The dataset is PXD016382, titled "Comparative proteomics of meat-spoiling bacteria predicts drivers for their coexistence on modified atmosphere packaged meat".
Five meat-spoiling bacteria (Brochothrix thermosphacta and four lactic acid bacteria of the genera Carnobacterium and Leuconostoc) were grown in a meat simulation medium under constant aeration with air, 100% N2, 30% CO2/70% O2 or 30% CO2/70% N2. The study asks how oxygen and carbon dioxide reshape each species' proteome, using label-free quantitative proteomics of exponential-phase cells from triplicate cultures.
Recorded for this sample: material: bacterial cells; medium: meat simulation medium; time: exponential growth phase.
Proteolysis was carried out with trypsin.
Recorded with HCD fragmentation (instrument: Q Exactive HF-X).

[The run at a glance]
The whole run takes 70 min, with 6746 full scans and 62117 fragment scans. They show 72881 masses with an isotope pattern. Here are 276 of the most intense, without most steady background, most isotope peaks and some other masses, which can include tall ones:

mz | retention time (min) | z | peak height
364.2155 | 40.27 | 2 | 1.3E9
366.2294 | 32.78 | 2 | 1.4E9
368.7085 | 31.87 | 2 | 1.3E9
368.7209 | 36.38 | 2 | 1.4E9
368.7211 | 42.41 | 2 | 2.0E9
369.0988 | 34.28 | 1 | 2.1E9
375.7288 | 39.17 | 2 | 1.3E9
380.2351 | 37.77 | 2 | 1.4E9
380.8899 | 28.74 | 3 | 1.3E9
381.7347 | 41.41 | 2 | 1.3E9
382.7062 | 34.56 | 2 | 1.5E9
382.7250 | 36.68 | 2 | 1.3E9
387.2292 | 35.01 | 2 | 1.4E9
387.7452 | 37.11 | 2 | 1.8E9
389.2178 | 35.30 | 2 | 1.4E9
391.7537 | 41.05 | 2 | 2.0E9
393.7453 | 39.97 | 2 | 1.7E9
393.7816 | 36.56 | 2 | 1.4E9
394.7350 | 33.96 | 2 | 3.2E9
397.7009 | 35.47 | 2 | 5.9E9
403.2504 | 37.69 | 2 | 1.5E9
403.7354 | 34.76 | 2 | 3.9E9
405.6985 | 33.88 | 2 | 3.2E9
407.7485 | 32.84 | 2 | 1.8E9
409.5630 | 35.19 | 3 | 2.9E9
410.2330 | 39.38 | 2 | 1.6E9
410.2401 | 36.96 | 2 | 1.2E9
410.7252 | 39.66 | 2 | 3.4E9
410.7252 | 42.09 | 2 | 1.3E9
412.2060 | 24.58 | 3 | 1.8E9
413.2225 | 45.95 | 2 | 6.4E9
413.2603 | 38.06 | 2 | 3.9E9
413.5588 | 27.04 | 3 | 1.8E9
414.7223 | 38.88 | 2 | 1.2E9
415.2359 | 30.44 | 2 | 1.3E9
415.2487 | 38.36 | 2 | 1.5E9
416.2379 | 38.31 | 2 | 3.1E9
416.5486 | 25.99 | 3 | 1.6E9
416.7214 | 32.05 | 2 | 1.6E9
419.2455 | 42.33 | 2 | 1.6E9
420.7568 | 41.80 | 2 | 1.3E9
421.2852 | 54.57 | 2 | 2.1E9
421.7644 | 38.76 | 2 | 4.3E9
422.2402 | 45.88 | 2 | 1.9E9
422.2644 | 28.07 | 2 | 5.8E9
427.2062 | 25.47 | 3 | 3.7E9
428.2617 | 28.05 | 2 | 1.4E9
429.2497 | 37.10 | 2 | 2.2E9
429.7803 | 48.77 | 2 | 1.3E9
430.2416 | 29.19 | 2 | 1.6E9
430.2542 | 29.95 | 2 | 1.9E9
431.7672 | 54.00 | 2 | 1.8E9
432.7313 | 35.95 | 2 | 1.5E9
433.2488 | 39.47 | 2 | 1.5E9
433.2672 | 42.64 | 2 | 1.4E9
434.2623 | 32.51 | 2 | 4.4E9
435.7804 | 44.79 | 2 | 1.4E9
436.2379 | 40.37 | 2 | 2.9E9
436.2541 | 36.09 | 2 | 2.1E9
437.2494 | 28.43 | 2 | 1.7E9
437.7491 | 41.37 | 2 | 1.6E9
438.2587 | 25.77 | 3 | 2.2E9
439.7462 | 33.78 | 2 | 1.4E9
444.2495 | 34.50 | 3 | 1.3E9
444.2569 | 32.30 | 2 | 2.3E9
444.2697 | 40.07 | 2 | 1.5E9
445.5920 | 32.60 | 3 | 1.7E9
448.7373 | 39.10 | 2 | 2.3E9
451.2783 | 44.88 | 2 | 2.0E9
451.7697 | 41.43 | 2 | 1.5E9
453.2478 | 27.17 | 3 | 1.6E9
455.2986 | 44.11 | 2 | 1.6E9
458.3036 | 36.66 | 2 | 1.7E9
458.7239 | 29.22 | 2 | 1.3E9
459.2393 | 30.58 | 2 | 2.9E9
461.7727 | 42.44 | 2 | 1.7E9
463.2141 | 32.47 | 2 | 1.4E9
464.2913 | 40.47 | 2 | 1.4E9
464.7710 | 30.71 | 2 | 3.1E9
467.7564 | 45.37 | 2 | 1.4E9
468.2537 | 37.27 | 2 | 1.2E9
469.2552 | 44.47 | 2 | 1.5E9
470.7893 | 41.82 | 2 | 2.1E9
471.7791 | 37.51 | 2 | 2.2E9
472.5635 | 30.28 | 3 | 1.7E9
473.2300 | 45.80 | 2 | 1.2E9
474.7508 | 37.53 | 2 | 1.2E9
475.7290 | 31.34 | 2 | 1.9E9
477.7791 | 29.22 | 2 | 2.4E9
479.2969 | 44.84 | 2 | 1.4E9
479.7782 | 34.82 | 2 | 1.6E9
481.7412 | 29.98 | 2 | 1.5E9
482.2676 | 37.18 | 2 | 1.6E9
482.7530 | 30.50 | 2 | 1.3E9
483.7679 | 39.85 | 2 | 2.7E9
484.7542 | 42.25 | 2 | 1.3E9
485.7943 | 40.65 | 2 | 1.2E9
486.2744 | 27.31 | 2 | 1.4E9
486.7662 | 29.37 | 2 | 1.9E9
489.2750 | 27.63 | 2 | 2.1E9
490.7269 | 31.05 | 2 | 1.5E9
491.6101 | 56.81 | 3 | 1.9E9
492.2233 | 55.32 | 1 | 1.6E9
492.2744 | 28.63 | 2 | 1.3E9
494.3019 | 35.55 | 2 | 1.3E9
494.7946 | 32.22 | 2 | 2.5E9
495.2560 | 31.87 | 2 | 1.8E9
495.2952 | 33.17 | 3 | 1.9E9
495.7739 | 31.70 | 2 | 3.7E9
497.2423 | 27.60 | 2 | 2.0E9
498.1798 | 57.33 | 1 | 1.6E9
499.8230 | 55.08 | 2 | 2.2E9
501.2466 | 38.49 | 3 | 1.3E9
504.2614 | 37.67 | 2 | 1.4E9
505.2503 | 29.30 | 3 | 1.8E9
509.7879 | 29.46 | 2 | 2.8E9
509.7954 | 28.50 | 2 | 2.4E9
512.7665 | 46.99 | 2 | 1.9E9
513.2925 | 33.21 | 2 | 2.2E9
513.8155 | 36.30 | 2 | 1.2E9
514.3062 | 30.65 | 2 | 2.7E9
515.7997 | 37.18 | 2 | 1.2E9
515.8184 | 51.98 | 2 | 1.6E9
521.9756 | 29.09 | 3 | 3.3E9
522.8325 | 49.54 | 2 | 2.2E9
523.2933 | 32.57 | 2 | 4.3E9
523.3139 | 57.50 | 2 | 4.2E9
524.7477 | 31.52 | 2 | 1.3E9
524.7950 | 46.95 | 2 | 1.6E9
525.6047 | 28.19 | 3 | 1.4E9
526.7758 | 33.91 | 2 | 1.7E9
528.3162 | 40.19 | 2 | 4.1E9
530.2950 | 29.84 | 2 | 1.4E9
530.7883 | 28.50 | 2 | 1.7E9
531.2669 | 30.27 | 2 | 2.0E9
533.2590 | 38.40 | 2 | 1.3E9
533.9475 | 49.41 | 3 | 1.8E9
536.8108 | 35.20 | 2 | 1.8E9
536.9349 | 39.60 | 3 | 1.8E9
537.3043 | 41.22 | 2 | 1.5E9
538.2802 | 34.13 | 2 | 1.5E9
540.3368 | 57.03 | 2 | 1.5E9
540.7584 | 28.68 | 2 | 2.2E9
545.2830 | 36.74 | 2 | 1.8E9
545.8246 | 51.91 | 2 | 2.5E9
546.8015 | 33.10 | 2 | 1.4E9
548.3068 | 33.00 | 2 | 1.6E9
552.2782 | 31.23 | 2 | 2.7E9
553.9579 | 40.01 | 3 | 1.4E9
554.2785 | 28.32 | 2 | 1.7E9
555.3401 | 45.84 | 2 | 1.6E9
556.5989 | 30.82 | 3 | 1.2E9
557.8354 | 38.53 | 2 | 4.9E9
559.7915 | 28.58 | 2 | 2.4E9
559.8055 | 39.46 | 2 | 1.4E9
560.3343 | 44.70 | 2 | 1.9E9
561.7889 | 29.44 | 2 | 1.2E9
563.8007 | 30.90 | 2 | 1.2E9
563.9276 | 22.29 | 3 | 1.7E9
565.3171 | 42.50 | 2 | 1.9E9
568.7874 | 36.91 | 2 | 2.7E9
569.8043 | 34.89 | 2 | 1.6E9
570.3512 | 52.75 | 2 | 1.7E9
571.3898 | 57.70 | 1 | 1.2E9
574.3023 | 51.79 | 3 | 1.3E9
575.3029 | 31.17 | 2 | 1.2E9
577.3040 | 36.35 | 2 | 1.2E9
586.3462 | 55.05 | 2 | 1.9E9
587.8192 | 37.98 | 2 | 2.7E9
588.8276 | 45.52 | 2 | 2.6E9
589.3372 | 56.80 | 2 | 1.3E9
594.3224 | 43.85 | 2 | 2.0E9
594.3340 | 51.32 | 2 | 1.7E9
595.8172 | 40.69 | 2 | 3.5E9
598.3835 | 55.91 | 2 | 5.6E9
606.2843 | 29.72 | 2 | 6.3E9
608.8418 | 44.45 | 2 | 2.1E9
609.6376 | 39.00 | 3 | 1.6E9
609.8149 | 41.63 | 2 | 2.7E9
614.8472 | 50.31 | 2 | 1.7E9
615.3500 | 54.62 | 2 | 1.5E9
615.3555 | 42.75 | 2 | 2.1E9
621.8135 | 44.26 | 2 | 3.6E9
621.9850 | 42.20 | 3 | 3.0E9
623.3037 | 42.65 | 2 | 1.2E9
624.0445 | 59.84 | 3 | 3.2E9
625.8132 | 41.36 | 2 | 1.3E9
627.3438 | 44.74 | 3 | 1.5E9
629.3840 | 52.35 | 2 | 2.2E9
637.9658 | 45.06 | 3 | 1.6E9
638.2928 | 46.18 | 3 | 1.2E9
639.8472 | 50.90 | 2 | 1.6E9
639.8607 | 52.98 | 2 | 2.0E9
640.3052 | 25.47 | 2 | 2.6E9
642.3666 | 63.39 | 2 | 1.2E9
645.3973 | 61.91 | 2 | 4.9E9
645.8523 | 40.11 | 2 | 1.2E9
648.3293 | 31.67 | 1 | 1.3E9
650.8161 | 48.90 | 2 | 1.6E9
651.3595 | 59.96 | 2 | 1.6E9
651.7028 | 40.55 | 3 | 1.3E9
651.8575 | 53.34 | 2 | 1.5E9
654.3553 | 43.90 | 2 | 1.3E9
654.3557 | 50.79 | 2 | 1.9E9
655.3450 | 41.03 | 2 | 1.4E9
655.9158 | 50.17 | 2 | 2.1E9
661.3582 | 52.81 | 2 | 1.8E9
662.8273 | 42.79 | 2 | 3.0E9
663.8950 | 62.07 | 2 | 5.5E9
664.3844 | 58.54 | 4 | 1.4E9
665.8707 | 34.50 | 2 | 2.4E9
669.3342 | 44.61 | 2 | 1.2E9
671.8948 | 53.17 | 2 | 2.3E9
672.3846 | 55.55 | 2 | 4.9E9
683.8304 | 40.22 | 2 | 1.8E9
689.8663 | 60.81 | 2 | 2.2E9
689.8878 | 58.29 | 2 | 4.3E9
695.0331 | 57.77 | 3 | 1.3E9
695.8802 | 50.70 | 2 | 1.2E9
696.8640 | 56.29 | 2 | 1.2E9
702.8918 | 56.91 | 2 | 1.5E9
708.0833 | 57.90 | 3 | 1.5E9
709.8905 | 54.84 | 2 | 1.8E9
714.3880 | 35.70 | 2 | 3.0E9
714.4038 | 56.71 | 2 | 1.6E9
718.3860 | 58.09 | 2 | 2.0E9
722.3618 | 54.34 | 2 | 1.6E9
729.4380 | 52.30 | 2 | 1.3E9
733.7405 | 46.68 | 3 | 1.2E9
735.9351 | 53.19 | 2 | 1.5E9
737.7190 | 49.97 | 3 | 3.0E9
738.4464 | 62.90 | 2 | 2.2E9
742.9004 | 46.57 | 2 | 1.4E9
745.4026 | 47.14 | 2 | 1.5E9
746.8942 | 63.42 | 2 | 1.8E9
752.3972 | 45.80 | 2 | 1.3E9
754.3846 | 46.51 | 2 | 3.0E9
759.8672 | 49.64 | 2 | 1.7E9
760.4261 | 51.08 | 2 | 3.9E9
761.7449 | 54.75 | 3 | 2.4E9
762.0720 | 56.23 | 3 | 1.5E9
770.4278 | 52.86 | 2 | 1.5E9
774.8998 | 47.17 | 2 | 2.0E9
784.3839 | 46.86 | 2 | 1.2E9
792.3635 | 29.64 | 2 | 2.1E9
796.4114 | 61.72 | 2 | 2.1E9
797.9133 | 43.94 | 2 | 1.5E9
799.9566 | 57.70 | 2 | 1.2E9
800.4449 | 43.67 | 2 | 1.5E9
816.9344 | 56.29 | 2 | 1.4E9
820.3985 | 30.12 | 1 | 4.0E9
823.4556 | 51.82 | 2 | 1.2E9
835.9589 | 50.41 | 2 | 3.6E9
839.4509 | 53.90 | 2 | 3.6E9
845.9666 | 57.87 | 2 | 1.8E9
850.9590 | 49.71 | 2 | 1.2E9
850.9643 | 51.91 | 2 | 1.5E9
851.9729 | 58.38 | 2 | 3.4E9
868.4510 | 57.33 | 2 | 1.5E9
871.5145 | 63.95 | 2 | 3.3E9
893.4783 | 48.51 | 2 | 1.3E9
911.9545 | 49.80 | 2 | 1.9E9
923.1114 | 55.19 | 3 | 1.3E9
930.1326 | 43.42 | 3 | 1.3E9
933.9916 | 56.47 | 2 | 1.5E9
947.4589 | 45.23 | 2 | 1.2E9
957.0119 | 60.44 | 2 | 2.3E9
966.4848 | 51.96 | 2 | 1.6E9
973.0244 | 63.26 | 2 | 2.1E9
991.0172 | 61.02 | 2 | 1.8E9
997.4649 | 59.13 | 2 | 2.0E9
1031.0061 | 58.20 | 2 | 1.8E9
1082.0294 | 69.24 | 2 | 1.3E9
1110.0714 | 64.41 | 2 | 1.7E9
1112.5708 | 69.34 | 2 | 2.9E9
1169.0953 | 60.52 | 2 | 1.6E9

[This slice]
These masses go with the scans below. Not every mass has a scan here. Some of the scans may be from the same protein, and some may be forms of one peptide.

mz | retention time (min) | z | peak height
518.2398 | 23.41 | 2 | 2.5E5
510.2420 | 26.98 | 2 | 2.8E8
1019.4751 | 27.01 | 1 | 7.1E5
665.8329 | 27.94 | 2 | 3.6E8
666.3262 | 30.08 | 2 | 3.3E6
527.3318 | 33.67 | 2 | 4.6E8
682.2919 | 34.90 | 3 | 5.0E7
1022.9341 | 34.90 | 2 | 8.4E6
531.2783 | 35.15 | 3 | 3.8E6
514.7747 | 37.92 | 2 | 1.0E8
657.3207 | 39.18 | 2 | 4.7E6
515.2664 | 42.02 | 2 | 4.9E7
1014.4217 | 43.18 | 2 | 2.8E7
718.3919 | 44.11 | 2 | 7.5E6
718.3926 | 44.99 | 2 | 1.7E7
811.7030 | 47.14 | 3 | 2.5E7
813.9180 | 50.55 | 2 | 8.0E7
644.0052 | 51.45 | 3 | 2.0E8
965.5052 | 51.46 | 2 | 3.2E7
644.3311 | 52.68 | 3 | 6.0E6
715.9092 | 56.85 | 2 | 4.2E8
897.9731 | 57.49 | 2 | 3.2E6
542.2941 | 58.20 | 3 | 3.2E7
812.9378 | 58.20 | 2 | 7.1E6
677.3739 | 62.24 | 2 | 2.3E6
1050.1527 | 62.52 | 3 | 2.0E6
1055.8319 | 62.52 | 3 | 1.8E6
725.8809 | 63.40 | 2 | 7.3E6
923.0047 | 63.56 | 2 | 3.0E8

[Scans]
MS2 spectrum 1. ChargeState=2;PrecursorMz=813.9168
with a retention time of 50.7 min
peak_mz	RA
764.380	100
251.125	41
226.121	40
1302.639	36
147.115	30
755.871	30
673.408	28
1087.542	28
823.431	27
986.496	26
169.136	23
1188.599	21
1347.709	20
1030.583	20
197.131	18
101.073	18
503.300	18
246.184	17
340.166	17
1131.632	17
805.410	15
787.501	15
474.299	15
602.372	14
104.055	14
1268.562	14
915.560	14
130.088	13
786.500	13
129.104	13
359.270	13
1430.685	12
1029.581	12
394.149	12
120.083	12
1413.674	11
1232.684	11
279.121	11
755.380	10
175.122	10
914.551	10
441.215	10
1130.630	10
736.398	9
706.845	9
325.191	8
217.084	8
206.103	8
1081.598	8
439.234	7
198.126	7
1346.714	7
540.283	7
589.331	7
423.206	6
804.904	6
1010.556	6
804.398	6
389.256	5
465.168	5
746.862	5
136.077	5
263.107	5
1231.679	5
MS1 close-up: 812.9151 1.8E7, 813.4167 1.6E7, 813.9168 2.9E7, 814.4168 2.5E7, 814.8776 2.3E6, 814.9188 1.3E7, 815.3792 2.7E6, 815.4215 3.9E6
Candidate sequences:
- VPQNTTYSFDDLVK, probability 99%
From: Glutamate--tRNA ligase (gltX, A0A7Z8G574)
Explained peaks:
147.115 → y1
246.184 → y2
359.270 → y3
474.299 → y4
589.331 → y5
736.398 → y6
823.431 → y7
986.496 → y8
1087.542 → y9
1188.599 → y10
1302.639 → y11
764.380 → y13++
197.131 → b2
325.191 → b3
439.234 → b4
540.283 → b5
804.398 → b7
1268.562 → b11
129.104 → y1-H2O
130.088 → y1-NH3
1413.674 → y12-NH3
706.845 → y12-H2O++
755.380 → y13-H2O++
755.871 → y13-NH3++
169.136 → a2
804.904 → precursor-H2O++
805.410 → precursor-NH3++
198.126 → int PQ-CO
226.121 → int PQ
263.107 → int FD
340.166 → int PQN
441.215 → int PQNT
465.168 → int SFDD
101.073 → imm Q
120.083 → imm F
136.077 → imm Y

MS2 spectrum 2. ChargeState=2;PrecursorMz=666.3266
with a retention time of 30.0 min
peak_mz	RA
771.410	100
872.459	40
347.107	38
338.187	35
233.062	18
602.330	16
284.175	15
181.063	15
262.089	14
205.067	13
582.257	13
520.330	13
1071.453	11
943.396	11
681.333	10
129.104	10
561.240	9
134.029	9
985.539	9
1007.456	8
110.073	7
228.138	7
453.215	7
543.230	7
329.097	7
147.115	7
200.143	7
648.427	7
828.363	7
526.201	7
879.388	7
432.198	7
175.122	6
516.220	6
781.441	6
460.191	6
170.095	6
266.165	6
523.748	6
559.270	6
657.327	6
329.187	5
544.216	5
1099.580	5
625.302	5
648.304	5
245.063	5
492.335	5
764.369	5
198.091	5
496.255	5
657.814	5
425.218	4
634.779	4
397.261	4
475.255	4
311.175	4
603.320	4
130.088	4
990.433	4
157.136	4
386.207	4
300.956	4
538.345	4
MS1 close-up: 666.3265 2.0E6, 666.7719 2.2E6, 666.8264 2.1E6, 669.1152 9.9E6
Candidate sequences: no confident match

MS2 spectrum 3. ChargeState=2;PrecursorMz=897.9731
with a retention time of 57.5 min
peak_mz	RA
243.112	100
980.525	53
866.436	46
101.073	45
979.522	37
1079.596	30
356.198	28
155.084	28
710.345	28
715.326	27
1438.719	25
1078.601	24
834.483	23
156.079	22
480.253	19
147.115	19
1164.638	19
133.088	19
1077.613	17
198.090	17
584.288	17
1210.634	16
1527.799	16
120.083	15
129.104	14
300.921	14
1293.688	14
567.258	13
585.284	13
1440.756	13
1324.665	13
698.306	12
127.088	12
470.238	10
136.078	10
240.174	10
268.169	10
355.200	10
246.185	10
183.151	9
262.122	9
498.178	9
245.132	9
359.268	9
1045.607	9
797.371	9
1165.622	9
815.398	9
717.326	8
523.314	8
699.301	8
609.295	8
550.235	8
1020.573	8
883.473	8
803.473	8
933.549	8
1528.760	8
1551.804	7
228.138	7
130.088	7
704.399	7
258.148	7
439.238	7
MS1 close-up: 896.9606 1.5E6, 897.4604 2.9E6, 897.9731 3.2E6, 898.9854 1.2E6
Candidate sequences:
- GPISFESGSVGGDFVIVK, probability 90%
From: Glutamate--tRNA ligase (gltX, A0A7Z8G574)
Explained peaks:
147.115 → y1
246.185 → y2
359.268 → y3
834.483 → y8
933.549 → y9
1020.573 → y10
1077.613 → y11
1164.638 → y12
1293.688 → y13
1440.756 → y14
1527.799 → y15
155.084 → b2
268.169 → b3
355.200 → b4
129.104 → y1-H2O
130.088 → y1-NH3
127.088 → a2
240.174 → a3
120.083 → imm F

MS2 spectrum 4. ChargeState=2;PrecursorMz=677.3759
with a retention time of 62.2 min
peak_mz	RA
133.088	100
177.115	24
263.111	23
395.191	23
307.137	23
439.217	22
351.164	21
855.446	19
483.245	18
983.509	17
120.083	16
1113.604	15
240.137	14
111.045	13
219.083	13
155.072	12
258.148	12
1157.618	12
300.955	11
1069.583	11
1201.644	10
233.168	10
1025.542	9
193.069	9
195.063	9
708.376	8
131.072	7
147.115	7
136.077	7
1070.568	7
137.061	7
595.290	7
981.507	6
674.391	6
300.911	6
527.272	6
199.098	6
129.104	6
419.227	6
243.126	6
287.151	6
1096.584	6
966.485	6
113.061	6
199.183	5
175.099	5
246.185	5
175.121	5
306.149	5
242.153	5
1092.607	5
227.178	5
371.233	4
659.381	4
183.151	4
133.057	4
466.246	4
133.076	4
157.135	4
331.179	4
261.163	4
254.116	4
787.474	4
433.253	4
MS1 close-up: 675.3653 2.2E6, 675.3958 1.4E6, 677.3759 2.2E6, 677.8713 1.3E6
Candidate sequences:
- GSILQFIEQYR, probability 99%
From: Glutamate--tRNA ligase (gltX, A0A7Z8G574)
Explained peaks:
175.121 → y1
466.246 → y3
595.290 → y4
708.376 → y5
855.446 → y6
983.509 → y7
1096.584 → y8
258.148 → b3
371.233 → b4
966.485 → y7-NH3
240.137 → b3-H2O
120.083 → imm F
136.077 → imm Y

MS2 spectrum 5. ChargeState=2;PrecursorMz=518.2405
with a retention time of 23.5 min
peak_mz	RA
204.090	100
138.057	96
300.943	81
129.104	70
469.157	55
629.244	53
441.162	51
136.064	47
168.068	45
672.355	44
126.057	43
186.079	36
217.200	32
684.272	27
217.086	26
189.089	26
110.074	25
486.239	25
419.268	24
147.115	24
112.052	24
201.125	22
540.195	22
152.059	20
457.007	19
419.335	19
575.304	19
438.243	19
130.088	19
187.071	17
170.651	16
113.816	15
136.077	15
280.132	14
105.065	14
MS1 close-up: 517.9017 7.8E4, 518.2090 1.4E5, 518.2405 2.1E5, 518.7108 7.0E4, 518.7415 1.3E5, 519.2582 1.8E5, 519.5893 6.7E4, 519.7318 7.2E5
Candidate sequences:
- SEM(ox)PHYAGK, probability 99%
From: Glutamate--tRNA ligase (gltX, A0A7Z8G574)
Explained peaks:
147.115 → y1
438.243 → y4
575.304 → y5
672.355 → y6
217.086 → b2
129.104 → y1-H2O
130.088 → y1-NH3
189.089 → a2
486.239 → precursor-CH4SO++
110.074 → imm H
136.077 → imm Y

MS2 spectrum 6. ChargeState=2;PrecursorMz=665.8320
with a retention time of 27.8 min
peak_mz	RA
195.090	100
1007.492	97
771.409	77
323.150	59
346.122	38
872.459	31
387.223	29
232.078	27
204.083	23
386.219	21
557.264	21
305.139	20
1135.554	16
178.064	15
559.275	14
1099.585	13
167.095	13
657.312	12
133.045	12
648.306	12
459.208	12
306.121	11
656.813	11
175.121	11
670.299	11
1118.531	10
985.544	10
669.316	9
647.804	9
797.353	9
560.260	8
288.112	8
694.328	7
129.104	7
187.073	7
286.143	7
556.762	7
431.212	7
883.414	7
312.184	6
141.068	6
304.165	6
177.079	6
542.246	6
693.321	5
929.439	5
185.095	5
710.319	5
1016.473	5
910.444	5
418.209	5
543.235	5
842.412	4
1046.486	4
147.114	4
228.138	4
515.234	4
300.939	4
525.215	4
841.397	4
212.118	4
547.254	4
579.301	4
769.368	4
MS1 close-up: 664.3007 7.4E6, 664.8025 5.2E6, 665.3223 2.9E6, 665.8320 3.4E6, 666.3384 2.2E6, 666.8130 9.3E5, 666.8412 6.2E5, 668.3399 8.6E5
Candidate sequences:
- C(cam)ANLTPAQQAEK, probability 99%
From: Glutamate--tRNA ligase (gltX, A0A7Z8G574)
Explained peaks:
147.114 → y1
771.409 → y7
872.459 → y8
985.544 → y9
1099.585 → y10
232.078 → b2
346.122 → b3
459.208 → b4
560.260 → b5
657.312 → b6
129.104 → y1-H2O
542.246 → b5-H2O
543.235 → b5-NH3
133.045 → a1
204.083 → a2
431.212 → a4

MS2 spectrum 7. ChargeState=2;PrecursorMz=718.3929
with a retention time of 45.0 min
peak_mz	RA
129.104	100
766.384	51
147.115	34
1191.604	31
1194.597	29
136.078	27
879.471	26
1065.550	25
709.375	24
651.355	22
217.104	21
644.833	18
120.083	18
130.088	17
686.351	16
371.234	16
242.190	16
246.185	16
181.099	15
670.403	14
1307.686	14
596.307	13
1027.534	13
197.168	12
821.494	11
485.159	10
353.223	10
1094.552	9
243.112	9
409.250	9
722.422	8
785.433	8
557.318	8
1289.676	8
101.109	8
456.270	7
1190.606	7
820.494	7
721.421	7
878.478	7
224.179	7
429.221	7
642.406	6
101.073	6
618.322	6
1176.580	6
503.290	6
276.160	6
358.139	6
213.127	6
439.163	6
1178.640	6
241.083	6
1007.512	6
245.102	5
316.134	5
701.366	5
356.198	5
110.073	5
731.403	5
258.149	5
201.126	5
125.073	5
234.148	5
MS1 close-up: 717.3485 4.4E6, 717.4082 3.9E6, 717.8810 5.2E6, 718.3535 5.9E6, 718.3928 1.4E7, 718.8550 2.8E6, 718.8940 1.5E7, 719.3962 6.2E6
Candidate sequences:
- KLEWIN(deam)NQYVK, probability 99%
From: Glutamate--tRNA ligase (gltX, A0A7Z8G574)
Explained peaks:
147.115 → y1
246.185 → y2
409.250 → y3
651.355 → y5
766.384 → y6
879.471 → y7
1065.550 → y8
1194.597 → y9
1307.686 → y10
242.190 → b2
371.234 → b3
557.318 → b4
670.403 → b5
785.433 → b6
1027.534 → b8
1190.606 → b9
1289.676 → b10
129.104 → y1-H2O
130.088 → y1-NH3
1176.580 → y9-H2O
224.179 → b2-H2O
353.223 → b3-H2O
101.109 → a1
642.406 → a5
243.112 → int NQ
316.134 → int EW
358.139 → int N(deam)NQ
429.221 → int LEW
101.073 → imm Q
136.078 → imm Y

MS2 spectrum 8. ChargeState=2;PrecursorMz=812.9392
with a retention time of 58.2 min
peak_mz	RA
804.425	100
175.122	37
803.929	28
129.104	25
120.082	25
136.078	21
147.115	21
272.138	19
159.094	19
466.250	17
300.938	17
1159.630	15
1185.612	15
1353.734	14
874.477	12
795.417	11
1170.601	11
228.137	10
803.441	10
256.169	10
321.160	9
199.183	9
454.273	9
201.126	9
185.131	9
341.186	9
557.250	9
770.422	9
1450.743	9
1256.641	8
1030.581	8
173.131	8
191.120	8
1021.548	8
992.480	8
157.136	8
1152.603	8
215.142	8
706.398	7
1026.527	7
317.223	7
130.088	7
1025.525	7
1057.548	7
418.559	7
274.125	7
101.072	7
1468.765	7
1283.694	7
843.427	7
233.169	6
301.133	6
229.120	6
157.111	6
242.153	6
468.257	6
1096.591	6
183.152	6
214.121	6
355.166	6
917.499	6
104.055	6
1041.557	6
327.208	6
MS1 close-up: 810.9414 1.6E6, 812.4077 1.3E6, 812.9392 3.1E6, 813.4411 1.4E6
Against scan 4, this peptide measures about 271.13 Da heavier. The peaks in common include scan 4's y1, y3 and y8.
Candidate sequences:
- RDGSILQFIEQYR, probability 99%
From: Glutamate--tRNA ligase (gltX, A0A7Z8G574)
Explained peaks:
175.122 → y1
466.250 → y3
1096.591 → y8
1353.734 → y11
1468.765 → y12
272.138 → b2
770.422 → b7
917.499 → b8
1030.581 → b9
1159.630 → b10
1450.743 → b12
157.111 → y1-H2O
321.160 → y2-NH3
803.929 → precursor-H2O++
804.425 → precursor-NH3++
173.131 → int SI-CO
201.126 → int SI
242.153 → int LQ
101.072 → imm Q
120.082 → imm F
136.078 → imm Y

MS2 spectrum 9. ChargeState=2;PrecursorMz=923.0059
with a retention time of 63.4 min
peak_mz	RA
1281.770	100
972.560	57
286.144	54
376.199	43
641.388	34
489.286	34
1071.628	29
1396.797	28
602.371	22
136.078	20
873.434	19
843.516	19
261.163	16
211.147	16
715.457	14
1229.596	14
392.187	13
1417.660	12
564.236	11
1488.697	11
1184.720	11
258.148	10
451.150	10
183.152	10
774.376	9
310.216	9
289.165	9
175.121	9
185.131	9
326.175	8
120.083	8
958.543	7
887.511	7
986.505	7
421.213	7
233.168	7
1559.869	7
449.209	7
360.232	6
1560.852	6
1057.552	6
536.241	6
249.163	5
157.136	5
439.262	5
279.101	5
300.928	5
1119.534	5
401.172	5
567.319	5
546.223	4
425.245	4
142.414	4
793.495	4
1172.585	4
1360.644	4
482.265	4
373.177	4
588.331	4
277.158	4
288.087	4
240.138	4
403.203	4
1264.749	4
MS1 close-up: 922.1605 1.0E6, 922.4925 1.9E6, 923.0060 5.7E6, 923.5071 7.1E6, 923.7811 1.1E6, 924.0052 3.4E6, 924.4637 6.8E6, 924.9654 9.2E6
Candidate sequences:
- GDIYDPLVEQLLLSNR, probability 99%
From: Glutamate--tRNA ligase (gltX, A0A7Z8G574)
Explained peaks:
175.121 → y1
289.165 → y2
376.199 → y3
489.286 → y4
602.371 → y5
715.457 → y6
843.516 → y7
972.560 → y8
1071.628 → y9
1184.720 → y10
1281.770 → y11
641.388 → y11++
1396.797 → y12
1559.869 → y13
286.144 → b3
449.209 → b4
564.236 → b5
774.376 → b7
1264.749 → y11-NH3
546.223 → b5-H2O
258.148 → a3
421.213 → a4
536.241 → a5
183.152 → int PL-CO
211.147 → int PL
249.163 → int IY-CO
277.158 → int IY
279.101 → int YD
310.216 → int PLV
326.175 → int DPL
392.187 → int DIY
425.245 → int DPLV
439.262 → int PLVE
567.319 → int PLVEQ
136.078 → imm Y

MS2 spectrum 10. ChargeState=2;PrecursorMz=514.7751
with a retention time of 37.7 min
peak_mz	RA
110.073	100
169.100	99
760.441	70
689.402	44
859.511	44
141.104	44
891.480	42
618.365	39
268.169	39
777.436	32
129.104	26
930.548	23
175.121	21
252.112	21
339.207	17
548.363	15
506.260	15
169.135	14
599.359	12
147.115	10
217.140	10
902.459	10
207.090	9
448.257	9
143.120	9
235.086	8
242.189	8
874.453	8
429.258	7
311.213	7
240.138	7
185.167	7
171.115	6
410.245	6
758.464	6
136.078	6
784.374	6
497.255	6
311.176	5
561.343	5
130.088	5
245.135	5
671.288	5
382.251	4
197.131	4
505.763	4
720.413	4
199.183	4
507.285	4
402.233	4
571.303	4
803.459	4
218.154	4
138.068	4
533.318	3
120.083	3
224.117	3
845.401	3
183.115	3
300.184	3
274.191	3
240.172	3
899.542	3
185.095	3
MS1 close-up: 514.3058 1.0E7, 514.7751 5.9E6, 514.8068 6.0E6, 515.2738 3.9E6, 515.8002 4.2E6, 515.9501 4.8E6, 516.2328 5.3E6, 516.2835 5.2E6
Candidate sequences:
- HNGGDFILR, probability 99%
From: Glutamate--tRNA ligase (gltX, A0A7Z8G574)
Explained peaks:
175.121 → y1
548.363 → y4
720.413 → y6
777.436 → y7
891.480 → y8
252.112 → b2
874.453 → y8-NH3
235.086 → b2-NH3
224.117 → a2
506.260 → precursor-NH3++
110.073 → imm H
120.083 → imm F

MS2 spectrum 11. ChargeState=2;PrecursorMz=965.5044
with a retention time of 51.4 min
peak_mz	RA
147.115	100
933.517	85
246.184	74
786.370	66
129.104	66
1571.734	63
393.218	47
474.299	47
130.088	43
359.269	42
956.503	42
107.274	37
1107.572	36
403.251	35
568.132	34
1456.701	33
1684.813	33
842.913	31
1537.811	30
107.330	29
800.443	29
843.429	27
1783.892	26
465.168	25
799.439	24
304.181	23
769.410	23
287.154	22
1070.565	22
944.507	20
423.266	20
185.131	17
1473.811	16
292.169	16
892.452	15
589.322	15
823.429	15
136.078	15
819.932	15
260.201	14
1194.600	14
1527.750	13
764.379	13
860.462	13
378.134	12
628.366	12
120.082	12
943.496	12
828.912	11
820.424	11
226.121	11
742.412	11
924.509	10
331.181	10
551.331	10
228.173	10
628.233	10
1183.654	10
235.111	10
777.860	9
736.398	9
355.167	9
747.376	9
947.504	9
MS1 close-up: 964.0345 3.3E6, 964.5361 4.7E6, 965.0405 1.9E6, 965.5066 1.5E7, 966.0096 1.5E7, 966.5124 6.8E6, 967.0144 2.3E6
Compared with scan 1, this peptide measures about 303.18 Da heavier. The peaks in common include scan 1's y1, y2, y3, y4, y5, y6, y7 and y13++. Shifted by that mass: scan 1's b3 to 628.366 (b5 here), b4 to 742.412 (b6 here), b7 to 1107.572 (b9 here), b11 to 1571.734 (b13 here).
Candidate sequences:
- FRVPQNTTYSFDDLVK, probability 99%
From: Glutamate--tRNA ligase (gltX, A0A7Z8G574)
Explained peaks:
147.115 → y1
246.184 → y2
359.269 → y3
474.299 → y4
589.322 → y5
736.398 → y6
823.429 → y7
1527.750 → y13
764.379 → y13++
304.181 → b2
403.251 → b3
628.366 → b5
742.412 → b6
944.507 → b8
1107.572 → b9
1194.600 → b10
1456.701 → b12
1571.734 → b13
786.370 → b13++
1684.813 → b14
842.913 → b14++
1783.892 → b15
892.452 → b15++
129.104 → y1-H2O
130.088 → y1-NH3
228.173 → y2-H2O
287.154 → b2-NH3
777.860 → b13-NH3++
956.503 → precursor-H2O++
226.121 → int PQ
235.111 → int SF
378.134 → int FDD
465.168 → int SFDD
120.082 → imm F
136.078 → imm Y
Probably co-isolated: KYTPQEISAM(ox)TLQYLK [z=2] - y2 260.201, b2 292.169, b3 393.218, y3 423.266, b6 747.376, b7 860.462, y9 1070.565, y10 1183.654, y13 1537.811

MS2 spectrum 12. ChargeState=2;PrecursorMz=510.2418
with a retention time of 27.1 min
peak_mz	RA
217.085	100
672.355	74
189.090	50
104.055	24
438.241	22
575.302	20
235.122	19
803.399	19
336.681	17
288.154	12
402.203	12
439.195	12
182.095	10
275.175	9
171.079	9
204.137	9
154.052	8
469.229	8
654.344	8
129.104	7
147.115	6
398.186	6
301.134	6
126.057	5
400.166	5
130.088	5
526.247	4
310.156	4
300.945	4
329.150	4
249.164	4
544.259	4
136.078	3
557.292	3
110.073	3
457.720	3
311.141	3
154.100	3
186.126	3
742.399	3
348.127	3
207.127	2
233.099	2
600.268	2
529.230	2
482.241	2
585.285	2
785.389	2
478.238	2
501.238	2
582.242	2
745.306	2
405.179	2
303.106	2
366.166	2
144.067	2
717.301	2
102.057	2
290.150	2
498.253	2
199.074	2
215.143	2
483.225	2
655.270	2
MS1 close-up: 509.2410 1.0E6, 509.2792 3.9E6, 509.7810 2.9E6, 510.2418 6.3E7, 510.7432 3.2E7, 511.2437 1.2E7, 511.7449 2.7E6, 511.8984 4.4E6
Compared with scan 5, this peptide measures about 16.00 Da lighter. Shared peaks include scan 5's b2, y1, y4, y5 and y6.
Candidate sequences:
- SEMPHYAGK, probability 99%
From: Glutamate--tRNA ligase (gltX, A0A7Z8G574)
Explained peaks:
147.115 → y1
204.137 → y2
275.175 → y3
438.241 → y4
575.302 → y5
288.154 → y5++
672.355 → y6
336.681 → y6++
803.399 → y7
402.203 → y7++
217.085 → b2
348.127 → b3
582.242 → b5
745.306 → b6
129.104 → y1-H2O
130.088 → y1-NH3
186.126 → y2-H2O
457.720 → y8-H2O++
199.074 → b2-H2O
189.090 → a2
501.238 → precursor-H2O++
207.127 → int PH-CO
235.122 → int PH
301.134 → int HY
366.166 → int MPH
398.186 → int PHY
469.229 → int PHYA
526.247 → int PHYAG
529.230 → int MPHY
102.057 → imm E
104.055 → imm M
110.073 → imm H
136.078 → imm Y

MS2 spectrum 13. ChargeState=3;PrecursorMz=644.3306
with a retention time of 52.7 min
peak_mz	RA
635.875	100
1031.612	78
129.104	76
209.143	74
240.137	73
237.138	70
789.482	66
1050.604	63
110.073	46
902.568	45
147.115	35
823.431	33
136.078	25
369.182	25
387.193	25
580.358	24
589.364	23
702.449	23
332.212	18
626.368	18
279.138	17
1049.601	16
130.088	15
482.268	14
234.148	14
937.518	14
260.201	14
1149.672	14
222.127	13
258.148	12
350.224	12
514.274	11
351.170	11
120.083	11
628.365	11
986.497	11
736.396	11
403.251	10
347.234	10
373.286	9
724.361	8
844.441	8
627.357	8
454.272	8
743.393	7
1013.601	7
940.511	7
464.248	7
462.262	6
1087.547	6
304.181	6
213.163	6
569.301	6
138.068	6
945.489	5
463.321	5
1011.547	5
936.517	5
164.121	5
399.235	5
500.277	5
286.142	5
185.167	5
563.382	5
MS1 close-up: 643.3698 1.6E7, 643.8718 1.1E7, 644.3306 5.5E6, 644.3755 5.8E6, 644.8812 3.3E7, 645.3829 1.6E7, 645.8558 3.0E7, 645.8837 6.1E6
Against scan 11, this peptide measures about 0.98 Da heavier. Shared peaks include scan 11's b2, b3, b5, y1, y6 and y7. Moved by the same mass: that scan's b6 to 743.393, b8 to 945.489.
Candidate sequences:
- FRVPQN(deam)TTYSFDDLVK, probability 90%
From: Glutamate--tRNA ligase (gltX, A0A7Z8G574)
Explained peaks:
147.115 → y1
736.396 → y6
823.431 → y7
986.497 → y8
1087.547 → y9
304.181 → b2
403.251 → b3
628.365 → b5
743.393 → b6
844.441 → b7
945.489 → b8
129.104 → y1-H2O
130.088 → y1-NH3
464.248 → b8-H2O++
120.083 → imm F
136.078 → imm Y

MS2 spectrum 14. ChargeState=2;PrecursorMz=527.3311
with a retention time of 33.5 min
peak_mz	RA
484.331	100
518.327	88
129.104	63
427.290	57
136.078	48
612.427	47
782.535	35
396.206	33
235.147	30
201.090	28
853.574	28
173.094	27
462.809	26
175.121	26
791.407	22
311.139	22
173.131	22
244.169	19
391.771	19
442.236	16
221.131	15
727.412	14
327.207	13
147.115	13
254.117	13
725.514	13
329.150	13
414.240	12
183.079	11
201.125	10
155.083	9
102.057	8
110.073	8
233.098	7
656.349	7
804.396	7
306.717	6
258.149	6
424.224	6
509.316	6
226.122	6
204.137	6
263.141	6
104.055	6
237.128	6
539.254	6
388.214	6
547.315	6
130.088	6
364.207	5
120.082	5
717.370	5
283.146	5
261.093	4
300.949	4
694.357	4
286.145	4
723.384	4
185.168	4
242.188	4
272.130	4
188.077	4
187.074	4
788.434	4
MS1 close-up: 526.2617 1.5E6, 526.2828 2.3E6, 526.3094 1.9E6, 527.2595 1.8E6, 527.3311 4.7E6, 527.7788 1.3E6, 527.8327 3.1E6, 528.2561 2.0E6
Candidate sequences:
- EAAGLKPVIR, probability 99%
From: Glutamate--tRNA ligase (gltX, A0A7Z8G574)
Explained peaks:
175.121 → y1
484.331 → y4
612.427 → y5
306.717 → y5++
725.514 → y6
782.535 → y7
391.771 → y7++
853.574 → y8
427.290 → y8++
462.809 → y9++
201.090 → b2
272.130 → b3
329.150 → b4
442.236 → b5
183.079 → b2-H2O
254.117 → b3-H2O
311.139 → b4-H2O
424.224 → b5-H2O
102.057 → a1
173.094 → a2
414.240 → a5
518.327 → precursor-H2O++
242.188 → int LK

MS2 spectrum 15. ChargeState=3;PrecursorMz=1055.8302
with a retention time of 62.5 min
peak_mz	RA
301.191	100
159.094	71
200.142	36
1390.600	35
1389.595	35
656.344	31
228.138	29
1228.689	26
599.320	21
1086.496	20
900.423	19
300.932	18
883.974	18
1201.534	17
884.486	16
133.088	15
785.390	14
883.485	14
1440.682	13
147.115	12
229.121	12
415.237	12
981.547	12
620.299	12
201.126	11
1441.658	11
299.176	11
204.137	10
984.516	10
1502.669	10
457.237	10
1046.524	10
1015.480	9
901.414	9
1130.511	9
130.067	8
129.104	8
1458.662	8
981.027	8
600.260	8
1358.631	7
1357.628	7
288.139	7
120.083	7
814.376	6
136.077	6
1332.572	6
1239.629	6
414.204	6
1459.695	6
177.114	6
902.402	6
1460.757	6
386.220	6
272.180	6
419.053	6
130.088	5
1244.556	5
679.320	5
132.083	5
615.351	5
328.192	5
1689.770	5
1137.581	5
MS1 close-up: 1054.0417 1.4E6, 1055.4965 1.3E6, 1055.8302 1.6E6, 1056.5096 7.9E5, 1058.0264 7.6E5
Candidate sequences:
- NIADGESSQLDNLTW(ox)LGMDWDEGPSNPGK as its M+3 isotope, probability 90%
From: Glutamate--tRNA ligase (gltX, A0A7Z8G574)
Explained peaks:
147.115 → y1
204.137 → y2
301.191 → y3
415.237 → y4
599.320 → y6
656.344 → y7
785.390 → y8
900.423 → y9
1086.496 → y10
1201.534 → y11
1332.572 → y12
1389.595 → y13
1502.669 → y14
228.138 → b2
299.176 → b3
414.204 → b4
902.402 → b9
1015.480 → b10
1130.511 → b11
1244.556 → b12
1357.628 → b13
129.104 → y1-H2O
130.088 → y1-NH3
1440.682 → b14-H2O
1441.658 → b14-NH3
200.142 → a2
201.126 → int LD-CO
229.121 → int LD
159.094 → imm W
1358.631 → b13 13C
1390.600 → y13 13C

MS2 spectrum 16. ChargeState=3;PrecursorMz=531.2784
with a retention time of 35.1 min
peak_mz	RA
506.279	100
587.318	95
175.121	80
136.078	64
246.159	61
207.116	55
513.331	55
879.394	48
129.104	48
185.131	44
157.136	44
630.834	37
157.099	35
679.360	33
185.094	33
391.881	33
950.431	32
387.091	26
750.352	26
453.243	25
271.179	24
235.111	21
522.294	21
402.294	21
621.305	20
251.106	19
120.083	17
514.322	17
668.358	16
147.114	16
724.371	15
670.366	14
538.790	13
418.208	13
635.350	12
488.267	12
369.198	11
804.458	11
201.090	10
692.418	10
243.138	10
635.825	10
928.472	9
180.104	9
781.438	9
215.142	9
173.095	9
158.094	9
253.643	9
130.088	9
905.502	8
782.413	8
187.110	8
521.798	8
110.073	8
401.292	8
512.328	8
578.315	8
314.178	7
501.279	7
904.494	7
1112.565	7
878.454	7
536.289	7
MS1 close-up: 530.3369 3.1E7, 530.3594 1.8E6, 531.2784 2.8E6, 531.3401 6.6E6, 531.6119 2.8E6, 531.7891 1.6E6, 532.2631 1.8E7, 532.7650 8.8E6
Candidate sequences:
- YAPSPTGHLHIGN(deam)AR, probability 99%
From: Glutamate--tRNA ligase (gltX, A0A7Z8G574)
Explained peaks:
175.121 → y1
246.159 → y2
418.208 → y4
668.358 → y6
781.438 → y7
488.267 → y9++
538.790 → y10++
587.318 → y11++
630.834 → y12++
679.360 → y13++
453.243 → y13+++
235.111 → b2
158.094 → y1-NH3
578.315 → y11-H2O++
207.116 → a2
506.279 → int PTGHL
110.073 → imm H
136.078 → imm Y

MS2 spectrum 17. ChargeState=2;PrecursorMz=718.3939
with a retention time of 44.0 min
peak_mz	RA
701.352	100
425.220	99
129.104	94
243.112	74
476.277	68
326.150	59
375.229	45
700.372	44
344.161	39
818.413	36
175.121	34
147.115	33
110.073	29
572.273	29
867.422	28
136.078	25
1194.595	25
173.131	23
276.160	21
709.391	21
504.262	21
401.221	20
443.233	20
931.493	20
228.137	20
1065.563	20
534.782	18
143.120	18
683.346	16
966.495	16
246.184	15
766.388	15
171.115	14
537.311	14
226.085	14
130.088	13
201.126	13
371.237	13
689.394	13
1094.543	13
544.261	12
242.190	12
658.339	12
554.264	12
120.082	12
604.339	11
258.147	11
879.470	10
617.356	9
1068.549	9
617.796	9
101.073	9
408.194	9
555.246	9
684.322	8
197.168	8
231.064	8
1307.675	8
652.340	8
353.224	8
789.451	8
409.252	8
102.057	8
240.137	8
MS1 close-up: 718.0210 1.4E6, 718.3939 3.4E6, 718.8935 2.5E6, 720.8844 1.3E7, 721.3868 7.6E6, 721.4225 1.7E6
Same precursor as scan 7. A modification may sit on another residue here, which would move the fragments between the two sites. The peaks in common include scan 7's b3, y1, y2, y3, y6, y7, y9 and y10.
Candidate sequences:
- KLEWINN(deam)QYVK, probability 90%
From: Glutamate--tRNA ligase (gltX, A0A7Z8G574)
Explained peaks:
147.115 → y1
246.184 → y2
409.252 → y3
537.311 → y4
652.340 → y5
766.388 → y6
879.470 → y7
1194.595 → y9
1307.675 → y10
242.190 → b2
371.237 → b3
129.104 → y1-H2O
130.088 → y1-NH3
353.224 → b3-H2O
709.391 → precursor-H2O++
101.073 → imm Q
102.057 → imm E
136.078 → imm Y

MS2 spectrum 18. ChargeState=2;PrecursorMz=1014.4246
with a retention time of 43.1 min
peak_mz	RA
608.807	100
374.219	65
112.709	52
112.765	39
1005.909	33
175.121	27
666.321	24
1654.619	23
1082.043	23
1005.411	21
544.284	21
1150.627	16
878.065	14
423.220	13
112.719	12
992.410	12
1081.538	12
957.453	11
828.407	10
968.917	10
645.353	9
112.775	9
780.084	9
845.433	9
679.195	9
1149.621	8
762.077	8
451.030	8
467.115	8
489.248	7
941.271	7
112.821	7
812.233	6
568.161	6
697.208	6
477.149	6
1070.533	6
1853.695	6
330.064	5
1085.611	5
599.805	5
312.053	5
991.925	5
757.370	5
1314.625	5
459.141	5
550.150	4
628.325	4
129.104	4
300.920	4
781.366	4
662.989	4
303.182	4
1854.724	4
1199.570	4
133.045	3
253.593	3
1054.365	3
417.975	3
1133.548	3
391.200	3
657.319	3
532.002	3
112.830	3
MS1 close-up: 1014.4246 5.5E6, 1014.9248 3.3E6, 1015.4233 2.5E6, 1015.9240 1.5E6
Candidate sequences:
- C(pyrocam)YC(cam)TEDELEAERDAQR, probability 75%
From: Glutamate--tRNA ligase (gltX, A0A7Z8G574), if the peptide is right
Explained peaks:
175.121 → y1
303.182 → y2
374.219 → y3
489.248 → y4
645.353 → y5
845.433 → y7
544.284 → y9++
608.807 → y10++
666.321 → y11++
781.366 → y13++
467.115 → b3
568.161 → b4
697.208 → b5
812.233 → b6
941.271 → b7
1054.365 → b8
1654.619 → b13
628.325 → y5-NH3
757.370 → y6-NH3
828.407 → y7-NH3
957.453 → y8-NH3
1070.533 → y9-NH3
1199.570 → y10-NH3
599.805 → y10-H2O++
657.319 → y11-H2O++
550.150 → b4-H2O
679.195 → b5-H2O
1005.411 → precursor-H2O++
1005.909 → precursor-NH3++
133.045 → imm C(cam)

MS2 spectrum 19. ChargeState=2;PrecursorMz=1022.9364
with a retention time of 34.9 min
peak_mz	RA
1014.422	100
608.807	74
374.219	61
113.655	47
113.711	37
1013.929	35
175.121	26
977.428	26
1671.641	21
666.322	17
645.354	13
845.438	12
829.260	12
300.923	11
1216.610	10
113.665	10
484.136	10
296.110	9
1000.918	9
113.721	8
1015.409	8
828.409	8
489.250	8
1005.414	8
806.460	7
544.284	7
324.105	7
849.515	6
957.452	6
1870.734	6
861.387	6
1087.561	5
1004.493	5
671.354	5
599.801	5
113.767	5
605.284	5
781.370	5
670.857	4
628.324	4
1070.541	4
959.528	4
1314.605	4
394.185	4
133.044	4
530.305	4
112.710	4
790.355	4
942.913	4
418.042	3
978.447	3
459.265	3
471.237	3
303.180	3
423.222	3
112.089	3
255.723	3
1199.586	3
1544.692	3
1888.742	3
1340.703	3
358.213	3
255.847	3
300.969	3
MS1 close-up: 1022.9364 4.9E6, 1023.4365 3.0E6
Candidate sequences:
- C(cam)YC(cam)TEDELEAERDAQR, probability 99%
From: Glutamate--tRNA ligase (gltX, A0A7Z8G574)
Explained peaks:
175.121 → y1
303.180 → y2
374.219 → y3
489.250 → y4
645.354 → y5
845.438 → y7
1087.561 → y9
544.284 → y9++
1216.610 → y10
608.807 → y10++
666.322 → y11++
781.370 → y13++
861.387 → y14++
942.913 → y15++
324.105 → b2
484.136 → b3
829.260 → b6
1671.641 → b13
1870.734 → b15
471.237 → y4-H2O
628.324 → y5-NH3
828.409 → y7-NH3
957.452 → y8-NH3
1070.541 → y9-NH3
1199.586 → y10-NH3
599.801 → y10-H2O++
1314.605 → y11-NH3
1544.692 → y13-NH3
133.044 → a1
296.110 → a2
1013.929 → precursor-H2O++
1014.422 → precursor-NH3++
112.089 → imm R-NH3

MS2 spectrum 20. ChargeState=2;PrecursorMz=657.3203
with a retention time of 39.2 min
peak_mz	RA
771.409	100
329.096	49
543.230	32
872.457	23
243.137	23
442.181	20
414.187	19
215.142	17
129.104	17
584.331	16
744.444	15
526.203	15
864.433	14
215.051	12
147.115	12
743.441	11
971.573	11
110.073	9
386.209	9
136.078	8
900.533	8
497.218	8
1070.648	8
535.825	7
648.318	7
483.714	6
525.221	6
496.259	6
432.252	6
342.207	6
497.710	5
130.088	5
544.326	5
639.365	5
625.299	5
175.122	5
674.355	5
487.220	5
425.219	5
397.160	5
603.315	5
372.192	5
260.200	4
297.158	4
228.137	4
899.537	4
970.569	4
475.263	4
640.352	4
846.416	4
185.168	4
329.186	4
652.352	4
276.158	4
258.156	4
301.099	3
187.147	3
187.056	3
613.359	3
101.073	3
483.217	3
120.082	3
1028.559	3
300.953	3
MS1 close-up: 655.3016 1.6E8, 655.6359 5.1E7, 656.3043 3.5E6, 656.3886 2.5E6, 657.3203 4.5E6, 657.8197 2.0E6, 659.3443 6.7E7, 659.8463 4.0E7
Compared with scan 6, this peptide measures about 17.02 Da lighter. The peaks in common include that scan's y1, y7 and y8. Moved by the same mass: that scan's b2 to 215.051, b3 to 329.096, b4 to 442.181, b5 to 543.230.
Candidate sequences:
- C(pyrocam)ANLTPAQQAEK, probability 75%
From: Glutamate--tRNA ligase (gltX, A0A7Z8G574), if the peptide is right
Explained peaks:
147.115 → y1
276.158 → y2
603.315 → y5
674.355 → y6
771.409 → y7
386.209 → y7++
872.457 → y8
215.051 → b2
329.096 → b3
442.181 → b4
543.230 → b5
129.104 → y1-H2O
130.088 → y1-NH3
329.186 → y3-H2O
525.221 → b5-H2O
526.203 → b5-NH3
187.056 → a2
301.099 → a3
414.187 → a4
648.318 → precursor-H2O++
187.147 → int LT-CO
215.142 → int LT
228.137 → int NL
297.158 → int PAQ
425.219 → int PAQQ
496.259 → int PAQQA
625.299 → int PAQQAE
101.073 → imm Q

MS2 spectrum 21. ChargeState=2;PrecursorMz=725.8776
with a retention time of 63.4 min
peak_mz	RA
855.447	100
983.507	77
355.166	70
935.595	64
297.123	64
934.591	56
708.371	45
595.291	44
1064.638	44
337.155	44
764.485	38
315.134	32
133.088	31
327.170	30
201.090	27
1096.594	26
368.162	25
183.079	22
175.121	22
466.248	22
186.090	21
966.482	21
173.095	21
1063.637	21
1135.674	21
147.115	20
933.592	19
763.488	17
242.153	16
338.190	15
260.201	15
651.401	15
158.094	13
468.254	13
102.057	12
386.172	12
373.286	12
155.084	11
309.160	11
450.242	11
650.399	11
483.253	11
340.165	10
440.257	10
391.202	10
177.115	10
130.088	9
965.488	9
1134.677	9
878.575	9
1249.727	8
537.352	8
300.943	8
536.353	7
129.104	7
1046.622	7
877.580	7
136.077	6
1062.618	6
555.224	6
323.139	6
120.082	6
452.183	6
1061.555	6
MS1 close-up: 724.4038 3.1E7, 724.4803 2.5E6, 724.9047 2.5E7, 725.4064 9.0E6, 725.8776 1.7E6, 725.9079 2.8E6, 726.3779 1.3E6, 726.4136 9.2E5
Compared with scan 4, this peptide measures about 97.00 Da heavier. Recurring here: that scan's y1, y3, y4, y5, y6, y7 and y8.
Candidate sequences:
- D(-h2o)GSILQFIEQYR, probability 50%
- DGS(-h2o)ILQFIEQYR, probability 35%
Positional isomers that this scan does not fully resolve.
From: Glutamate--tRNA ligase (gltX, A0A7Z8G574)
Explained peaks (first sequence):
175.121 → y1
338.190 → y2
466.248 → y3
595.291 → y4
708.371 → y5
855.447 → y6
983.507 → y7
1096.594 → y8
355.166 → b4
468.254 → b5
158.094 → y1-NH3
966.482 → y7-NH3
483.253 → y7-H2O++
337.155 → b4-H2O
450.242 → b5-H2O
327.170 → a4
440.257 → a5
102.057 → imm E
120.082 → imm F
136.077 → imm Y

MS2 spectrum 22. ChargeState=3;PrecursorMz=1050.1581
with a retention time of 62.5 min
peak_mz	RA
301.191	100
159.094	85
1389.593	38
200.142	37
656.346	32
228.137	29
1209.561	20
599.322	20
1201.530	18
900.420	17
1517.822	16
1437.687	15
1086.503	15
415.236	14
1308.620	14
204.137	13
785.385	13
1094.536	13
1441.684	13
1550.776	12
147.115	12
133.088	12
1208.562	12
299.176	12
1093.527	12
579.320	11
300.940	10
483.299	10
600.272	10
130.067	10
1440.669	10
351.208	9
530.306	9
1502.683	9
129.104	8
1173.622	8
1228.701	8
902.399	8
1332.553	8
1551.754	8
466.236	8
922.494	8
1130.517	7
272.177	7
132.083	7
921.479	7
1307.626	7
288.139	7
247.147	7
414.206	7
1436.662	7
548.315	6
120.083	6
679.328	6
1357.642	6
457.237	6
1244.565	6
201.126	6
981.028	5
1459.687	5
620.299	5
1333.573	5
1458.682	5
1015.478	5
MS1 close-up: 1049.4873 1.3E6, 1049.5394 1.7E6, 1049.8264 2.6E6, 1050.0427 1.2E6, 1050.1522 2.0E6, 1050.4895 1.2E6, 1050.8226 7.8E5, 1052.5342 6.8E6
Candidate sequences:
- NIADGESSQLDNLTWLGMDWDEGPSNPGK as its M+2 isotope, probability 99%
From: Glutamate--tRNA ligase (gltX, A0A7Z8G574)
Explained peaks:
147.115 → y1
204.137 → y2
301.191 → y3
415.236 → y4
599.322 → y6
656.346 → y7
785.385 → y8
900.420 → y9
1086.503 → y10
1201.530 → y11
1389.593 → y13
1502.683 → y14
228.137 → b2
299.176 → b3
414.206 → b4
600.272 → b6
902.399 → b9
1015.478 → b10
1130.517 → b11
1244.565 → b12
1357.642 → b13
1458.682 → b14
129.104 → y1-H2O
1440.669 → b14-H2O
200.142 → a2
288.139 → int TW
159.094 → imm W
1441.684 → b14-H2O 13C
1459.687 → b14 13C

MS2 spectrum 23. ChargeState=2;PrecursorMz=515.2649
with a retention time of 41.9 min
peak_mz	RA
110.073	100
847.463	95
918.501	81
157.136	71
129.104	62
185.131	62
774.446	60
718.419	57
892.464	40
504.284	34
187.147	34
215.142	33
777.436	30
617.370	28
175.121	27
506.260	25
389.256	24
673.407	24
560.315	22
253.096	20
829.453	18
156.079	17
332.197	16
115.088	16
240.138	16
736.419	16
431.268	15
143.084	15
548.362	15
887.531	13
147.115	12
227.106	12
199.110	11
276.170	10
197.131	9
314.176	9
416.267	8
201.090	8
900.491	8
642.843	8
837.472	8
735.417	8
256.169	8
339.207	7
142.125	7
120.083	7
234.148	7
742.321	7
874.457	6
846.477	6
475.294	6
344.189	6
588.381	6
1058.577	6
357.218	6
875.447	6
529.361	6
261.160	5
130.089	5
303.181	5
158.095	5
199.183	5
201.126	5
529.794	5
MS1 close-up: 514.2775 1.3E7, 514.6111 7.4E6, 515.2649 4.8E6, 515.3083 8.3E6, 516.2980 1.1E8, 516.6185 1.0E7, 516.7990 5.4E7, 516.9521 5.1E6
Against scan 10, this peptide measures about 0.98 Da heavier. Recurring here: scan 10's y1, y4 and y7. Shifted by that mass: scan 10's b2 to 253.096, y8 to 892.464.
Candidate sequences:
- HN(deam)GGDFILR, probability 99%
From: Glutamate--tRNA ligase (gltX, A0A7Z8G574)
Explained peaks:
175.121 → y1
548.362 → y4
332.197 → y5++
777.436 → y7
892.464 → y8
253.096 → b2
742.321 → b7
158.095 → y1-NH3
874.457 → y8-H2O
506.260 → precursor-H2O++
110.073 → imm H
120.083 → imm F

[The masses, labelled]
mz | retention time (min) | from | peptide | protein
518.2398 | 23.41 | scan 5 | SEM(ox)PHYAGK | gltX
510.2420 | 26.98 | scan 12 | SEMPHYAGK | gltX
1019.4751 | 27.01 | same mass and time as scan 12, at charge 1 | SEMPHYAGK | gltX
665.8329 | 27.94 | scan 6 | C(cam)ANLTPAQQAEK | gltX
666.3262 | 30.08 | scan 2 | unknown | -
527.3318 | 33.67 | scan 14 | EAAGLKPVIR | gltX
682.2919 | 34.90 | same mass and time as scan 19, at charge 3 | C(cam)YC(cam)TEDELEAERDAQR | gltX
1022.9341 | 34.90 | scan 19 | C(cam)YC(cam)TEDELEAERDAQR | gltX
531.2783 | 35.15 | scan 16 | YAPSPTGHLHIGN(deam)AR | gltX
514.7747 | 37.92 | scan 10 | HNGGDFILR | gltX
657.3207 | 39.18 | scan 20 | C(pyrocam)ANLTPAQQAEK (uncertain) | gltX, if the peptide is right
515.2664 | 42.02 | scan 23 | HN(deam)GGDFILR | gltX
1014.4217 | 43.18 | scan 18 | C(pyrocam)YC(cam)TEDELEAERDAQR (uncertain) | gltX, if the peptide is right
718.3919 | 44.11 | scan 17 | KLEWINN(deam)QYVK | gltX
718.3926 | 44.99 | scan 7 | KLEWIN(deam)NQYVK | gltX
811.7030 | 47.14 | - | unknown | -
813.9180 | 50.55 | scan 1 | VPQNTTYSFDDLVK | gltX
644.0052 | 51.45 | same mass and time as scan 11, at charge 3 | FRVPQNTTYSFDDLVK | gltX
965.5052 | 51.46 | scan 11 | FRVPQNTTYSFDDLVK | gltX
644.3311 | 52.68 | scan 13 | FRVPQN(deam)TTYSFDDLVK | gltX
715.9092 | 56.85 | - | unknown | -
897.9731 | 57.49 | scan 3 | GPISFESGSVGGDFVIVK | gltX
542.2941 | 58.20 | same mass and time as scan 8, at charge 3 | RDGSILQFIEQYR | gltX
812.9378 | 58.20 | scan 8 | RDGSILQFIEQYR | gltX
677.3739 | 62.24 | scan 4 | GSILQFIEQYR | gltX
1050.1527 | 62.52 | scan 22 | NIADGESSQLDNLTWLGMDWDEGPSNPGK as its M+2 isotope | gltX
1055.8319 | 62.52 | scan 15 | NIADGESSQLDNLTW(ox)LGMDWDEGPSNPGK as its M+3 isotope | gltX
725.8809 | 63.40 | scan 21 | D(-h2o)GSILQFIEQYR (site uncertain) | gltX
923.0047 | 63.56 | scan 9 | GDIYDPLVEQLLLSNR | gltX

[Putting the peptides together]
- Scans 1, 3, 4, 5, 6, 7, 8, 9, 10, 11, 12, 13, 14, 15, 16, 17, 19, 21, 22 and 23: 15 peptides of Glutamate--tRNA ligase (gltX, A0A7Z8G574). These scans cover residues 9-23, 34-42, 51-79, 89-104, 108-123, 126-190, 258-270 and 322-332 of its 490 residues. Scans 18 and 20 may belong here too.